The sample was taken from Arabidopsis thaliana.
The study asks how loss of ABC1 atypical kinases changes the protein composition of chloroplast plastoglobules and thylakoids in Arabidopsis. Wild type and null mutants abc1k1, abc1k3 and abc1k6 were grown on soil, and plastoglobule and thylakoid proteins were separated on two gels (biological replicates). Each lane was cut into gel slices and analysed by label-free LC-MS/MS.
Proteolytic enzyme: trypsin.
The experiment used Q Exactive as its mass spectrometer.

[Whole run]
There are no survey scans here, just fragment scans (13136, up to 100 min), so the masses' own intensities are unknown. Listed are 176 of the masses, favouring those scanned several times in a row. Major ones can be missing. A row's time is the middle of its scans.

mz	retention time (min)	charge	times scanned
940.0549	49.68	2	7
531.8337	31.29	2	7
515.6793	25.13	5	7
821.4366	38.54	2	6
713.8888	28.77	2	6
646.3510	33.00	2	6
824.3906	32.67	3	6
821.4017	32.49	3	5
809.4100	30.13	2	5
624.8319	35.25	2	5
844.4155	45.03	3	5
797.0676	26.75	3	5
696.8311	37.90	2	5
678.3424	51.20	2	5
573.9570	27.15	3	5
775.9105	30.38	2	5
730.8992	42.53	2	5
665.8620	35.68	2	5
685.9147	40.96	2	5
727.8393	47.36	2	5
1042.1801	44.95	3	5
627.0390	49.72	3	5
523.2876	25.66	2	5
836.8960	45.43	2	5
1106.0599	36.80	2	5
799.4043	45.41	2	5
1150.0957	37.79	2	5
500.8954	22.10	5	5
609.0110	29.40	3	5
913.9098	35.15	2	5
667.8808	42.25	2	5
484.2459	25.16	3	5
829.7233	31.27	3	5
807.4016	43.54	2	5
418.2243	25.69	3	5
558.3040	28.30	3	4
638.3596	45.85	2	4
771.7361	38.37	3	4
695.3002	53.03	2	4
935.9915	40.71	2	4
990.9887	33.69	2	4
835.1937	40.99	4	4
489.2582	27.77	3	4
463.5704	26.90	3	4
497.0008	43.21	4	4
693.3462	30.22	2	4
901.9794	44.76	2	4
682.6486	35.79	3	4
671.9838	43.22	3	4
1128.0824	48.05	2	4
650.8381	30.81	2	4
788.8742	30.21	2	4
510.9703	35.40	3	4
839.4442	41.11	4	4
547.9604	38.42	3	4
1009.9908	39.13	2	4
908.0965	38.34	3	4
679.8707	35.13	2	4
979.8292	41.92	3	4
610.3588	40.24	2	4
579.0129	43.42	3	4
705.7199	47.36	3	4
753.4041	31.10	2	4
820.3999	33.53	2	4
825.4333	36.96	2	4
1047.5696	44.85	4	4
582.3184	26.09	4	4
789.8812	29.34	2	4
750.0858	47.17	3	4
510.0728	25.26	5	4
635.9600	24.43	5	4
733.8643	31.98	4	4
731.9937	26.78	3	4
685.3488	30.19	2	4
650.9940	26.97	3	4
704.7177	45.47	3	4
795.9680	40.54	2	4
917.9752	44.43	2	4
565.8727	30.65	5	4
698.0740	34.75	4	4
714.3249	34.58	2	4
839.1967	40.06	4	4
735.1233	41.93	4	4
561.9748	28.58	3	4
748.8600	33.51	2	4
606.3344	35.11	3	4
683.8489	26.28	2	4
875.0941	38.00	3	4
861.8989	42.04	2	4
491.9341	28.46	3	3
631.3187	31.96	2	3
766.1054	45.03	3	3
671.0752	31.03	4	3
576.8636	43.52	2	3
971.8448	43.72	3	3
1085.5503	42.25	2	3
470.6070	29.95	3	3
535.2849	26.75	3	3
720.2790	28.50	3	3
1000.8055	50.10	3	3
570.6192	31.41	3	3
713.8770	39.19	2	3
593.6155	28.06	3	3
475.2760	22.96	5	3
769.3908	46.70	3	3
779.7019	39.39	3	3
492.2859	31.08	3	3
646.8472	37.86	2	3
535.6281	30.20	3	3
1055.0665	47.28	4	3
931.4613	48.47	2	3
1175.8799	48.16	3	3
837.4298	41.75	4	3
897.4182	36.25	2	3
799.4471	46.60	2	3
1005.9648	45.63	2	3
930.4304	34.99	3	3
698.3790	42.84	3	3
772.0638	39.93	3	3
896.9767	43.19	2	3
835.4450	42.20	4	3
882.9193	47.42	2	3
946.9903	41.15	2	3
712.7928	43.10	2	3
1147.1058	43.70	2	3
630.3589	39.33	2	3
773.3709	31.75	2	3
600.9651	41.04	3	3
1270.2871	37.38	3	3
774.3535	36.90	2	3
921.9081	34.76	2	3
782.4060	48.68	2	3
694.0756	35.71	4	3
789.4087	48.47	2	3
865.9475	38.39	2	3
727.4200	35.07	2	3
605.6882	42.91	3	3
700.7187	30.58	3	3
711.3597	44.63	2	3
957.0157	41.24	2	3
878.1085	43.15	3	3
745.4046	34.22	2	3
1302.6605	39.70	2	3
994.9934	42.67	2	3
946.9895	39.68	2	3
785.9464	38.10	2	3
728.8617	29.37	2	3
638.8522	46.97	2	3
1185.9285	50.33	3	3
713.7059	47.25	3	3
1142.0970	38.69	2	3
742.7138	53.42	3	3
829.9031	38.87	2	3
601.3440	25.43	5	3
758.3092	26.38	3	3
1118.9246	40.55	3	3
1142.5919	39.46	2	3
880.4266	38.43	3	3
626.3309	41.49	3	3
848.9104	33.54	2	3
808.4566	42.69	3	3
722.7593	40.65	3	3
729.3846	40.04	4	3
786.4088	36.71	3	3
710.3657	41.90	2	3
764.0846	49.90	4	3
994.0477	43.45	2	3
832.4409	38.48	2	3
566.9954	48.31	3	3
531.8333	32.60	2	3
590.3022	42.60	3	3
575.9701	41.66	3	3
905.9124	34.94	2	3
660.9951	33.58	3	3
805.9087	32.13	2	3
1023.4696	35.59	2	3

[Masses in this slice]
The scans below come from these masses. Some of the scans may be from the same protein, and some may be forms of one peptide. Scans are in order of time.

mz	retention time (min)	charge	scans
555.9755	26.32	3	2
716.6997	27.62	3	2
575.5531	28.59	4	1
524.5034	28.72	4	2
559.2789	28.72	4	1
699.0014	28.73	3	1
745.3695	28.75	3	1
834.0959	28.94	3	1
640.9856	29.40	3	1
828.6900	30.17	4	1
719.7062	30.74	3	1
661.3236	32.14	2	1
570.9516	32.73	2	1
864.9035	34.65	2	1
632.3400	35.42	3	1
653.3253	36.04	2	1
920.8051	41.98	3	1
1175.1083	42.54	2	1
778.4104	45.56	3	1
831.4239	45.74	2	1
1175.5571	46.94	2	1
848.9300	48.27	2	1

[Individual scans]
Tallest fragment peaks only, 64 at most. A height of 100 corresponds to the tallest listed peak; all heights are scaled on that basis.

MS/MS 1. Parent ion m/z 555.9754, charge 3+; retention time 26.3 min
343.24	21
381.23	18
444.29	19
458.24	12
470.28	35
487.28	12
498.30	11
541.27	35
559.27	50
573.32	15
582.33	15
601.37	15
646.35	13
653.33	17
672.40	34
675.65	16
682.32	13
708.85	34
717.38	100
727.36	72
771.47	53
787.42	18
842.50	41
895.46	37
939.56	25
Peptide: KEEATPAPAVVETPVK - almost certain, 99%
Assigned peaks:
343.24: y3
444.29: y4
573.32: y5
672.40: y6
771.47: y7
842.50: y8
939.56: y9
470.28: y9++
559.27: b5
727.36: b7
895.46: b9
541.27: b5-H2O

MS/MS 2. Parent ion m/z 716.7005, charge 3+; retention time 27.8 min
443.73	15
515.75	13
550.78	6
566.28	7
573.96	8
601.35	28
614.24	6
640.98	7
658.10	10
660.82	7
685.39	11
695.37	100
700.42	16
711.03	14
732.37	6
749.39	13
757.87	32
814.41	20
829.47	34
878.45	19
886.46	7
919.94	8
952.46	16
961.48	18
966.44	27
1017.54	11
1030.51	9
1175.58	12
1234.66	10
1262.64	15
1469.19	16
Peptide: ARPYLVESTTGSHDLQM(ox)VK - almost certain, 99%
Assigned peaks:
749.39: y6
886.46: y7
443.73: y7++
1030.51: y9
515.75: y9++
566.28: y10++
601.35: b5
700.42: b6
829.47: b7
1017.54: b9
1175.58: b11
1262.64: b12
757.87: b14++
814.41: b15++
878.45: b16++
685.39: y6-CH4SO
732.37: y6-NH3
952.46: y17-NH3++
695.37: precursor-CH4SO+++
711.03: precursor-NH3+++

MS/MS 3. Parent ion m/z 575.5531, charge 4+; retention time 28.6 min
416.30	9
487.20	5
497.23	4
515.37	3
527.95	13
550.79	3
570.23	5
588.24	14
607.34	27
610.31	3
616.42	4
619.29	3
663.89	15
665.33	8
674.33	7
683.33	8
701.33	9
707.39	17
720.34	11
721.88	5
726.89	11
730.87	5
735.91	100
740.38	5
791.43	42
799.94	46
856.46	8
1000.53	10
Peptide: TPQC(cam)TIQGSIGRPGDDTVLKR - almost certain, 99%
Assigned peaks:
416.30: y3
515.37: y4
616.42: y5
1000.53: y9
607.34: y11++
663.89: y12++
707.39: y13++
735.91: y14++
799.94: y15++
856.46: y16++
487.20: b4
588.24: b5
701.33: b6
726.89: y14-H2O++
791.43: y15-NH3++
570.23: b5-H2O
683.33: b6-H2O

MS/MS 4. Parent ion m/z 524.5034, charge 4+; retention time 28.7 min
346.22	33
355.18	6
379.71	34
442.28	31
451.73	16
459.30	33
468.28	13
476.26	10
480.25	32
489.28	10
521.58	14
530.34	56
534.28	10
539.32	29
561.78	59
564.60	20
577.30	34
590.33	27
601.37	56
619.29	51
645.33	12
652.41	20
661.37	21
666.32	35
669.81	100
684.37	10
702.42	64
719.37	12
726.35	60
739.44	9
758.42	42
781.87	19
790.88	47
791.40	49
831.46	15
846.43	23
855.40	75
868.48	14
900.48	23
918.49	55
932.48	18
Peptide: SGQIEELTDYHRPYGSSR - highly likely, 90%
Assigned peaks:
666.32: y6
480.25: y8++
561.78: y9++
619.29: y10++
669.81: y11++
726.35: y12++
790.88: y13++
855.40: y14++
781.87: y13-H2O++

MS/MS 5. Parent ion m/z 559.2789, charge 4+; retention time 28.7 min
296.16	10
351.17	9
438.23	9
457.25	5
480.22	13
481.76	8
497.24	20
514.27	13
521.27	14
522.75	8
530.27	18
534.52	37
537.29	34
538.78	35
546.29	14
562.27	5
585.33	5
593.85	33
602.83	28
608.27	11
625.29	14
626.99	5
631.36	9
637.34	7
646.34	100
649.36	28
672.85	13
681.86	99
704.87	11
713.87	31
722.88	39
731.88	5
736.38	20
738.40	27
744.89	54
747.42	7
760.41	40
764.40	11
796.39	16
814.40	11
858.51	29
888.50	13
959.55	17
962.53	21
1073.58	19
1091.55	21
Peptide: EKEQQM(ox)EELNAKEEELLK - highly likely, 90%
Assigned peaks:
631.36: y5
760.41: y6
888.50: y7
959.55: y8
1073.58: y9
537.29: y9++
722.88: y12++
796.39: y13++
713.87: y12-H2O++
764.40: y13-CH4SO++
625.29: b5-H2O

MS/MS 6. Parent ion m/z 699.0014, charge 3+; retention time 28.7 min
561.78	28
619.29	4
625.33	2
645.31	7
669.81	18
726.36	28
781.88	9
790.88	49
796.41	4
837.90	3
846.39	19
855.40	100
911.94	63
The same neutral mass as scan 4, at another charge and at about the same time. Recurring here: that scan's y9++, y10++, y11++, y12++, y13++ and y14++.
Peptide: SGQIEELTDYHRPYGSSR - highly likely, 90%
Assigned peaks:
561.78: y9++
619.29: y10++
669.81: y11++
726.36: y12++
790.88: y13++
855.40: y14++
911.94: y15++
781.88: y13-H2O++
846.39: y14-H2O++

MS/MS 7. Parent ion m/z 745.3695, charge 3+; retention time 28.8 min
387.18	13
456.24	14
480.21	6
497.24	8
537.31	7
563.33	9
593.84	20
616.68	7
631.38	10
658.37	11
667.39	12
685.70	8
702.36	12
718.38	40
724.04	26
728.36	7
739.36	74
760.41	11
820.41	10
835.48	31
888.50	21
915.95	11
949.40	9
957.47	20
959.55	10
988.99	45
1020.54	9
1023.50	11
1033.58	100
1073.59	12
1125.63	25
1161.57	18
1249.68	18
The same neutral mass as scan 5, at another charge and at about the same time. Recurring here: that scan's y5, y6, y7, y8, y9 and y9++.
Peptide: EKEQQM(ox)EELNAKEEELLK - almost certain, 99%
Assigned peaks:
631.38: y5
760.41: y6
888.50: y7
959.55: y8
1073.59: y9
537.31: y9++
593.84: y10++
658.37: y11++
988.99: y16++
702.36: y17+++
387.18: b3
915.95: y15-NH3++
497.24: b4-H2O
724.04: precursor-CH4SO+++
739.36: precursor-H2O+++

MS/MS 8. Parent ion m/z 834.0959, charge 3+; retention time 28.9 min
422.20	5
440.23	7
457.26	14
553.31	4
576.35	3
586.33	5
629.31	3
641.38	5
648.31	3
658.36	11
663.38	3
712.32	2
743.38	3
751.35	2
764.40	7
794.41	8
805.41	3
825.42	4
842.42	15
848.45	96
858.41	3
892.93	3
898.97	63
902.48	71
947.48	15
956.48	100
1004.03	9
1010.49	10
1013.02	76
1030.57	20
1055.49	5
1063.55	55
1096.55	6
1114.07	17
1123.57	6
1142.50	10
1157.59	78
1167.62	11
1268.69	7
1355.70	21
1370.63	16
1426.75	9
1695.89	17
Peptide: SVSTTLDTPATASTHKPFPAEVSR - almost certain, 99%
Assigned peaks:
658.36: y6
902.48: y8
1030.57: y9
1167.62: y10
1268.69: y11
1355.70: y12
1426.75: y13
764.40: y14++
848.45: y16++
898.97: y17++
956.48: y18++
1013.02: y19++
1063.55: y20++
1114.07: y21++
1157.59: y22++
947.48: y18-H2O++
1004.03: y19-H2O++

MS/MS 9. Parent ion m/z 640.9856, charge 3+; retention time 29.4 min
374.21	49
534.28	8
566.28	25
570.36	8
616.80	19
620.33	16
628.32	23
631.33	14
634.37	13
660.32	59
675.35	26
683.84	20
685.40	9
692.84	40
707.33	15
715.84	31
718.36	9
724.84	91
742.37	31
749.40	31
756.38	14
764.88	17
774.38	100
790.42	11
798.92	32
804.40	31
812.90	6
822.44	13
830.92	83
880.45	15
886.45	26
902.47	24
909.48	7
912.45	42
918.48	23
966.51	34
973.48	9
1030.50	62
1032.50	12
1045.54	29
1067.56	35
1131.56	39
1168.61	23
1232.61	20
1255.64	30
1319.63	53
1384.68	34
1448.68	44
Against scan 2, the neutral mass is about 227.14 Da lighter. The peaks in common include that scan's y6, y7, y9 and y10++. Moved by the same mass, divided by the ion's charge: scan 2's b5 to 374.21 (b3 here), b16++ to 764.88 (b14++ here).
Peptide: PYLVESTTGSHDLQM(ox)VK - almost certain, 99%
Assigned peaks:
634.37: y5
749.40: y6
886.45: y7
973.48: y8
1030.50: y9
1131.56: y10
566.28: y10++
1232.61: y11
616.80: y11++
1319.63: y12
660.32: y12++
1448.68: y13
724.84: y13++
774.38: y14++
830.92: y15++
912.45: y16++
374.21: b3
764.88: b14++
685.40: y6-CH4SO
966.51: y9-CH4SO
1067.56: y10-CH4SO
534.28: y10-CH4SO++
1168.61: y11-CH4SO
1255.64: y12-CH4SO
628.32: y12-CH4SO++
1384.68: y13-CH4SO
715.84: y13-H2O++

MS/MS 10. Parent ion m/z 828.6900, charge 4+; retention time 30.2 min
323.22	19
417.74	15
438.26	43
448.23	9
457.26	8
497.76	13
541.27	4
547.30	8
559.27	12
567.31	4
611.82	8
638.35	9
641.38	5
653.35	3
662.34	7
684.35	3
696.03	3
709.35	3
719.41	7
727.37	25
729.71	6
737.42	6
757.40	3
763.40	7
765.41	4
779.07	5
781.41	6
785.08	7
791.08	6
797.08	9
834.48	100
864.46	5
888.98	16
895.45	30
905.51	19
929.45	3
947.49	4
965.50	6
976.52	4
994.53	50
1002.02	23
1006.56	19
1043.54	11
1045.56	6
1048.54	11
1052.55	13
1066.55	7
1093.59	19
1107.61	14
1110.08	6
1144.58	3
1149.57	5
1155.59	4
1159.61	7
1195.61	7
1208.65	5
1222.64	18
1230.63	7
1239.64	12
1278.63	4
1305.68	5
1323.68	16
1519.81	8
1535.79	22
Against scan 1, this peptide measures about 1645.83 Da heavier. Shared peaks include that scan's b5, b7 and b9.
Peptide: KEEATPAPAVVETPVKEPETTTTAPVAEPPKP - almost certain, 99%
Assigned peaks:
567.31: y5
638.35: y6
737.42: y7
834.48: y8
417.74: y8++
905.51: y9
1006.56: y10
1107.61: y11
1208.65: y12
1535.79: y15
1045.56: y20++
1110.08: y21++
1159.61: y22++
559.27: b5
727.37: b7
895.45: b9
448.23: b9++
994.53: b10
497.76: b10++
1093.59: b11
547.30: b11++
1222.64: b12
611.82: b12++
1323.68: b13
662.34: b13++
1519.81: b15
888.98: b17++
1002.02: b19++
1052.55: b20++
1239.64: b24++
719.41: y7-H2O
541.27: b5-H2O
709.35: b7-H2O
976.52: b10-H2O
1305.68: b13-H2O
653.35: b13-H2O++
1043.54: b20-H2O++
1144.58: b22-H2O++
1195.61: b23-NH3++
1230.63: b24-H2O++

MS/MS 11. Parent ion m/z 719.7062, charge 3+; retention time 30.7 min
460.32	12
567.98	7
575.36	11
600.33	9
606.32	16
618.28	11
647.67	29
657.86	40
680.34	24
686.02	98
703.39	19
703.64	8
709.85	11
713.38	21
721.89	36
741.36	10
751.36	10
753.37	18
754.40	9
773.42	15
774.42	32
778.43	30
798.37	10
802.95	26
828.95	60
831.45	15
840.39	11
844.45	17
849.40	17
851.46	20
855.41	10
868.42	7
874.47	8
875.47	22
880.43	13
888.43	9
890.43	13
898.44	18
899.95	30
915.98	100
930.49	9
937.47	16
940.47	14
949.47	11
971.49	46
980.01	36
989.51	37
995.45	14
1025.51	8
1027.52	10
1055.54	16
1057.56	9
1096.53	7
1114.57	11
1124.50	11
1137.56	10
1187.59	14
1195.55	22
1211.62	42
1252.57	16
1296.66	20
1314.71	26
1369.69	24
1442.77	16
Peptide: TPQC(pam)TIQGSIGRPGDDTVLK - highly likely, 90%
Assigned peaks:
460.32: y4
844.45: y8
1057.56: y10
1314.71: y13
657.86: y13++
1442.77: y14
721.89: y14++
778.43: y15++
828.95: y16++
915.98: y17++
980.01: y18++
849.40: b16++
949.47: b18++
713.38: y14-NH3++
971.49: y18-NH3++
1296.66: b12-NH3
840.39: b16-H2O++
940.47: b18-H2O++

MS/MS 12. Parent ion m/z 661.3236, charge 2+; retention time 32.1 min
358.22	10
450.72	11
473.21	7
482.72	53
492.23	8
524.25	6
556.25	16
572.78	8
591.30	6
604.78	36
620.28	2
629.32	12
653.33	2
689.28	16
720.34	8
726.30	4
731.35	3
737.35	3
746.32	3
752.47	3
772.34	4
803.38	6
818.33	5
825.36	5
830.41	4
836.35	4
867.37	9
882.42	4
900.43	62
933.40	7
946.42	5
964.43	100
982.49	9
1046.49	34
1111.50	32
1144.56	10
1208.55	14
Peptide: IPFPM(ox)EVTDEK - almost certain, 99%
Assigned peaks:
492.23: y4
591.30: y5
720.34: y6
867.37: y7
964.43: y8
482.72: y8++
1111.50: y9
556.25: y9++
1208.55: y10
604.78: y10++
731.35: b6
830.41: b7
1046.49: b9
803.38: y7-CH4SO
900.43: y8-CH4SO
946.42: y8-H2O
450.72: y8-CH4SO++
524.25: y9-CH4SO++
1144.56: y10-CH4SO
572.78: y10-CH4SO++
982.49: b9-CH4SO
629.32: precursor-CH4SO++
473.21: internal PM(ox)EV
689.28: internal PM(ox)EVTD

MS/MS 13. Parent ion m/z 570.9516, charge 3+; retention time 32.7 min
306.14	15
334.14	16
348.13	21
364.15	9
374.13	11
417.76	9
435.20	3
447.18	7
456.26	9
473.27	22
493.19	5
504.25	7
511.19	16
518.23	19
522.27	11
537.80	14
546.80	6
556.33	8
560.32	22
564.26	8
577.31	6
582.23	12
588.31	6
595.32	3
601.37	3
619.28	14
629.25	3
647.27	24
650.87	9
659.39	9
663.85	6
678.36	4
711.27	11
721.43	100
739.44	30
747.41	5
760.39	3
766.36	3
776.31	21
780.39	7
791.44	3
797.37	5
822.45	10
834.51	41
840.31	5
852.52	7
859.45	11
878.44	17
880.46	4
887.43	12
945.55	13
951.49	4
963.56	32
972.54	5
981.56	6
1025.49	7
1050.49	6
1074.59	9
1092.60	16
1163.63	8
Peptide: unidentified

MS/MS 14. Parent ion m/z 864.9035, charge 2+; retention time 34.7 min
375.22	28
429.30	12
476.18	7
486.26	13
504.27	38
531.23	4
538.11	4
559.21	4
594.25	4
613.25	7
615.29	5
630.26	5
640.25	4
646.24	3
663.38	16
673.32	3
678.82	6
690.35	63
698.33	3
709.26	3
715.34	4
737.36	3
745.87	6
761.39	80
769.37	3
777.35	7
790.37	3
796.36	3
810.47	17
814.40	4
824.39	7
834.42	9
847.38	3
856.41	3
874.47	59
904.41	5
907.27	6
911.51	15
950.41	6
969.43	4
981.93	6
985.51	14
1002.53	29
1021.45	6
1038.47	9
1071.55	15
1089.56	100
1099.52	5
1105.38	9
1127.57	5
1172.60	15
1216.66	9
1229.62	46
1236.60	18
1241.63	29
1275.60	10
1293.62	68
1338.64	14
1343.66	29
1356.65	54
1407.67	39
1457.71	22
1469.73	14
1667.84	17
Peptide: SSFNGM(ox)SQLAWEVEK - almost certain, 99%
Assigned peaks:
504.27: y4
690.35: y5
761.39: y6
874.47: y7
1002.53: y8
1089.56: y9
1236.60: y10
1293.62: y11
1407.67: y12
640.25: b6
486.26: y4-H2O
673.32: y5-NH3
985.51: y8-NH3
1071.55: y9-H2O
1172.60: y10-CH4SO
1229.62: y11-CH4SO
1343.66: y12-CH4SO
476.18: b5-NH3
950.41: b9-H2O
1021.45: b10-H2O

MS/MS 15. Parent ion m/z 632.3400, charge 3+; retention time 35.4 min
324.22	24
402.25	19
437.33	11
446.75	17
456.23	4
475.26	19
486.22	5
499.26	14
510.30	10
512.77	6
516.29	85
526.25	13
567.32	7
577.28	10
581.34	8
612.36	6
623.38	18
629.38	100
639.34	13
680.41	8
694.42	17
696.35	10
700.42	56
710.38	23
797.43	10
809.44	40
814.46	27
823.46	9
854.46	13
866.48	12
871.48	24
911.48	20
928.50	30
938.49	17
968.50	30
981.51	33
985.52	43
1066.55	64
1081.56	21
Peptide: IPIIADADTGGGNALNVQR - almost certain, 99%
Assigned peaks:
402.25: y3
516.29: y4
629.38: y5
700.42: y6
814.46: y7
871.48: y8
928.50: y9
985.52: y10
623.38: b6
694.42: b7
809.44: b8
1081.56: b12
499.26: y4-NH3
612.36: y5-NH3
797.43: y7-NH3
854.46: y8-NH3
911.48: y9-NH3
968.50: y10-NH3

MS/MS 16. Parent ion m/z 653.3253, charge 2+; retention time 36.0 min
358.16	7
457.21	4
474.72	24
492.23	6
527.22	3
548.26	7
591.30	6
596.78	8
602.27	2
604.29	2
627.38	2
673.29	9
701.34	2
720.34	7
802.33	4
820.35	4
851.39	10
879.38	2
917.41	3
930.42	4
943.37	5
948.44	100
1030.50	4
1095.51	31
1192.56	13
Relative to scan 12, the neutral mass is about 16.00 Da lighter. The peaks in common include that scan's y4, y5 and y6. Moved by the same mass, divided by the ion's charge: that scan's b9 to 1030.50, y7 to 851.39, y8 to 948.44, y8++ to 474.72, y9 to 1095.51.
Peptide: IPFPMEVTDEK - almost certain, 99%
Assigned peaks:
492.23: y4
591.30: y5
720.34: y6
851.39: y7
948.44: y8
474.72: y8++
1095.51: y9
548.26: y9++
1192.56: y10
596.78: y10++
1030.50: b9
930.42: y8-H2O
457.21: internal PMEV
602.27: internal PFPME
673.29: internal PMEVTD
701.34: internal PFPMEV

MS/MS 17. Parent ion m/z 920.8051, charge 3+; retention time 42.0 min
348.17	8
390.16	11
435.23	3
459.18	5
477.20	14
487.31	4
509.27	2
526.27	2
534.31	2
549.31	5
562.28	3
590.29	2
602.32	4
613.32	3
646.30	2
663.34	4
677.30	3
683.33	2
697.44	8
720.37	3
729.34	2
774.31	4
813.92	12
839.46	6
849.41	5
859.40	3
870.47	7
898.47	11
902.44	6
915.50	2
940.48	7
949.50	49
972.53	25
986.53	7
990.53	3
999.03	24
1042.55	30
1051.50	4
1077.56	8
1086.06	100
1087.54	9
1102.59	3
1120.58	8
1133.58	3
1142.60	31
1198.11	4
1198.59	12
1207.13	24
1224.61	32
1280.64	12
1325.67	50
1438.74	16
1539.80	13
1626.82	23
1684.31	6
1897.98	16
Peptide: SIM(ox)ELSSVGTLSTLTHDGW(diox)PLGVGVR - highly likely, 90%
Assigned peaks:
487.31: y5
697.44: y7
915.50: y8
972.53: y9
1087.54: y10
1224.61: y11
1325.67: y12
663.34: y12++
1438.74: y13
1539.80: y14
1626.82: y15
813.92: y15++
870.47: y16++
1897.98: y18
949.50: y18++
999.03: y19++
1042.55: y20++
1086.06: y21++
1142.60: y22++
1207.13: y23++
1280.64: y24++
477.20: b4
590.29: b5
677.30: b6
898.47: y8-NH3
940.48: y18-H2O++
990.53: y19-NH3++
1077.56: y21-NH3++
1133.58: y22-H2O++
1198.11: y23-H2O++
1198.59: y23-NH3++
459.18: b4-H2O
902.44: b9-H2O

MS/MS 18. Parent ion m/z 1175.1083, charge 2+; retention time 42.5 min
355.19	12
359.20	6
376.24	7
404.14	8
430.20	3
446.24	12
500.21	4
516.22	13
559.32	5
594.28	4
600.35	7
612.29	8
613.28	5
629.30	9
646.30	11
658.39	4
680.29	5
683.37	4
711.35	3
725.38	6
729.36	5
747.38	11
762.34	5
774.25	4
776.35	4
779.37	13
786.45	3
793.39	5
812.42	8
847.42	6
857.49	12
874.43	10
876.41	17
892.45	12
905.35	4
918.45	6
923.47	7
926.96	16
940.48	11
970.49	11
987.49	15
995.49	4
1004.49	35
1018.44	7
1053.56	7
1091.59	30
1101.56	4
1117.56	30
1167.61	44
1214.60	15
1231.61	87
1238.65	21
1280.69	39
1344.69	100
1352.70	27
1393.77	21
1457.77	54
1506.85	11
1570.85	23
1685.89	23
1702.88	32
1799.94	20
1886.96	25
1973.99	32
Peptide: VYLSSNDLLLNLQEM(ox)NLEPK - almost certain, 99%
Assigned peaks:
600.35: y5
747.38: y6
876.41: y7
1004.49: y8
1117.56: y9
1231.61: y10
1344.69: y11
1457.77: y12
1570.85: y13
1685.89: y14
1799.94: y15
1886.96: y16
1973.99: y17
987.49: y17++
779.37: b7
892.45: b8
355.19: y3-H2O
683.37: y6-CH4SO
729.36: y6-H2O
812.42: y7-CH4SO
940.48: y8-CH4SO
1053.56: y9-CH4SO
1167.61: y10-CH4SO
1214.60: y10-NH3
1280.69: y11-CH4SO
1393.77: y12-CH4SO
762.34: b7-NH3
874.43: b8-H2O
430.20: internal SNDL

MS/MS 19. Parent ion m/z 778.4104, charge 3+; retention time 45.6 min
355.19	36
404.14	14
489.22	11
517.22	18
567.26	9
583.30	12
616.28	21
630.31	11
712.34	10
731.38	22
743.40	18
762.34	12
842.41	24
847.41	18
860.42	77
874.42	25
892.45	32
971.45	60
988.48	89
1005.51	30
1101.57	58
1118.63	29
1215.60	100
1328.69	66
Against scan 18, the neutral mass is about 15.99 Da lighter. The peaks in common include that scan's b8. Moved by the same mass: scan 18's y6 to 731.38, y7 to 860.42, y8 to 988.48, y9 to 1101.57, y10 to 1215.60.
Peptide: VYLSSNDLLLNLQEMNLEPK - highly likely, 90%
Assigned peaks:
731.38: y6
860.42: y7
988.48: y8
1101.57: y9
1215.60: y10
1328.69: y11
892.45: b8
1005.51: b9
1118.63: b10
355.19: y3-H2O
583.30: y5-NH3
842.41: y7-H2O
971.45: y8-NH3
762.34: b7-NH3
874.42: b8-H2O
404.14: internal SSND

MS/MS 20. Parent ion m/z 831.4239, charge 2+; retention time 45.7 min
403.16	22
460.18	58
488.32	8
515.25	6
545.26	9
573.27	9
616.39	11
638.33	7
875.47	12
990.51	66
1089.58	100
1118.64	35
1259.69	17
Peptide: (pyro)-QYQGIVDC(cam)VQTIVR - almost certain, 99%
Assigned peaks:
488.32: y4
616.39: y5
875.47: y7
990.51: y8
1089.58: y9
1259.69: y11
403.16: b3
460.18: b4
573.27: b5

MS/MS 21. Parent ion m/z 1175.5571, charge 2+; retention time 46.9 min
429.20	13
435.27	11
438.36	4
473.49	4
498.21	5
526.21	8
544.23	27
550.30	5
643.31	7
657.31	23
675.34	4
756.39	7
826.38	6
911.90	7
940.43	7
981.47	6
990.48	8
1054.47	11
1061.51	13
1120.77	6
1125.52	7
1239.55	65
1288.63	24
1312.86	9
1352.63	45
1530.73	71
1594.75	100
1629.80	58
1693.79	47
Peptide: DIAEDIVNQINANNM(ox)EDIFR - almost certain, 99%
Assigned peaks:
435.27: y3
550.30: y4
826.38: y6
940.43: y7
1054.47: y8
1125.52: y9
1239.55: y10
1352.63: y11
1594.75: y13
1693.79: y14
1061.51: y18++
429.20: b4
544.23: b5
657.31: b6
756.39: b7
990.48: y8-CH4SO
1288.63: y11-CH4SO
1530.73: y13-CH4SO
1629.80: y14-CH4SO
526.21: b5-H2O
981.47: b9-NH3

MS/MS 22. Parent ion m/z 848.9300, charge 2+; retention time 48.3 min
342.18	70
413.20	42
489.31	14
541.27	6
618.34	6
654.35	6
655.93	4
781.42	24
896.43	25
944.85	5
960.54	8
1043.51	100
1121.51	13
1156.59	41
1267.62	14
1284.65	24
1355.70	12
Peptide: M(ox)HKQIM(ox)SLVDTFSK - about even, 60%
Assigned peaks:
1043.51: y9
1156.59: y10
1284.65: y11
413.20: b3
1267.62: y11-NH3

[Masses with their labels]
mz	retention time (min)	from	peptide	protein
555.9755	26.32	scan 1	KEEATPAPAVVETPVK	PCAP1
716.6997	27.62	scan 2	ARPYLVESTTGSHDLQM(ox)VK	PHB2
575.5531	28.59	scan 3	TPQC(cam)TIQGSIGRPGDDTVLKR	GLUTRBP
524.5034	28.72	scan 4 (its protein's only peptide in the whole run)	SGQIEELTDYHRPYGSSR	PPH1 (rests on one peptide)
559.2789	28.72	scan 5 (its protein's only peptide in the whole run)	EKEQQM(ox)EELNAKEEELLK	Uncharacterized protein (Q8LD33) (rests on one peptide)
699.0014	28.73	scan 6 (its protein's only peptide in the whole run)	SGQIEELTDYHRPYGSSR	PPH1 (rests on one peptide)
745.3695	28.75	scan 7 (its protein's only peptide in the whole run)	EKEQQM(ox)EELNAKEEELLK	Uncharacterized protein (Q8LD33) (rests on one peptide)
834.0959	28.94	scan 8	SVSTTLDTPATASTHKPFPAEVSR	GLUTRBP
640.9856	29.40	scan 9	PYLVESTTGSHDLQM(ox)VK	PHB2
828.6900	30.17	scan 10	KEEATPAPAVVETPVKEPETTTTAPVAEPPKP	PCAP1
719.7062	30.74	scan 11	TPQC(pam)TIQGSIGRPGDDTVLK	GLUTRBP
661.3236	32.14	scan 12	IPFPM(ox)EVTDEK	GLUTRBP
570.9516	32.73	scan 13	unlabelled	-
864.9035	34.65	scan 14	SSFNGM(ox)SQLAWEVEK	GLUTRBP
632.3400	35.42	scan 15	IPIIADADTGGGNALNVQR	At1g21440 (Q501F7)
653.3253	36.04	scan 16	IPFPMEVTDEK	GLUTRBP
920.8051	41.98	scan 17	SIM(ox)ELSSVGTLSTLTHDGW(diox)PLGVGVR	GLUTRBP
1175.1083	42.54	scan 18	VYLSSNDLLLNLQEM(ox)NLEPK	PHB2
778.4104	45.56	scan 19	VYLSSNDLLLNLQEMNLEPK	PHB2
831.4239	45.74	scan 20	(pyro)-QYQGIVDC(cam)VQTIVR	SAMC1
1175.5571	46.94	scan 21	DIAEDIVNQINANNM(ox)EDIFR	GLUTRBP
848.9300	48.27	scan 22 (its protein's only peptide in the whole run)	M(ox)HKQIM(ox)SLVDTFSK (uncertain)	MDF20.19, if the peptide is right (rests on one peptide)

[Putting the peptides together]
- Scans 1 and 10: 2 peptides of Plasma membrane-associated cation-binding protein 1 (PCAP1, Q96262). These scans cover residues 194-225 of its 225 residues.
- Scans 2, 9, 18 and 19: 3 peptides of Prohibitin-2, mitochondrial (PHB2, Q9ZNT7). These scans cover residues 80-98 and 266-285 of its 286 residues.
- Scans 3, 8, 11, 12, 14, 16, 17 and 21: 7 peptides of Glutamyl-tRNA reductase-binding protein, chloroplastic (GLUTRBP, Q9LU39). These scans cover residues 43-92, 128-148, 202-221, 261-271 and 275-289 of its 317 residues.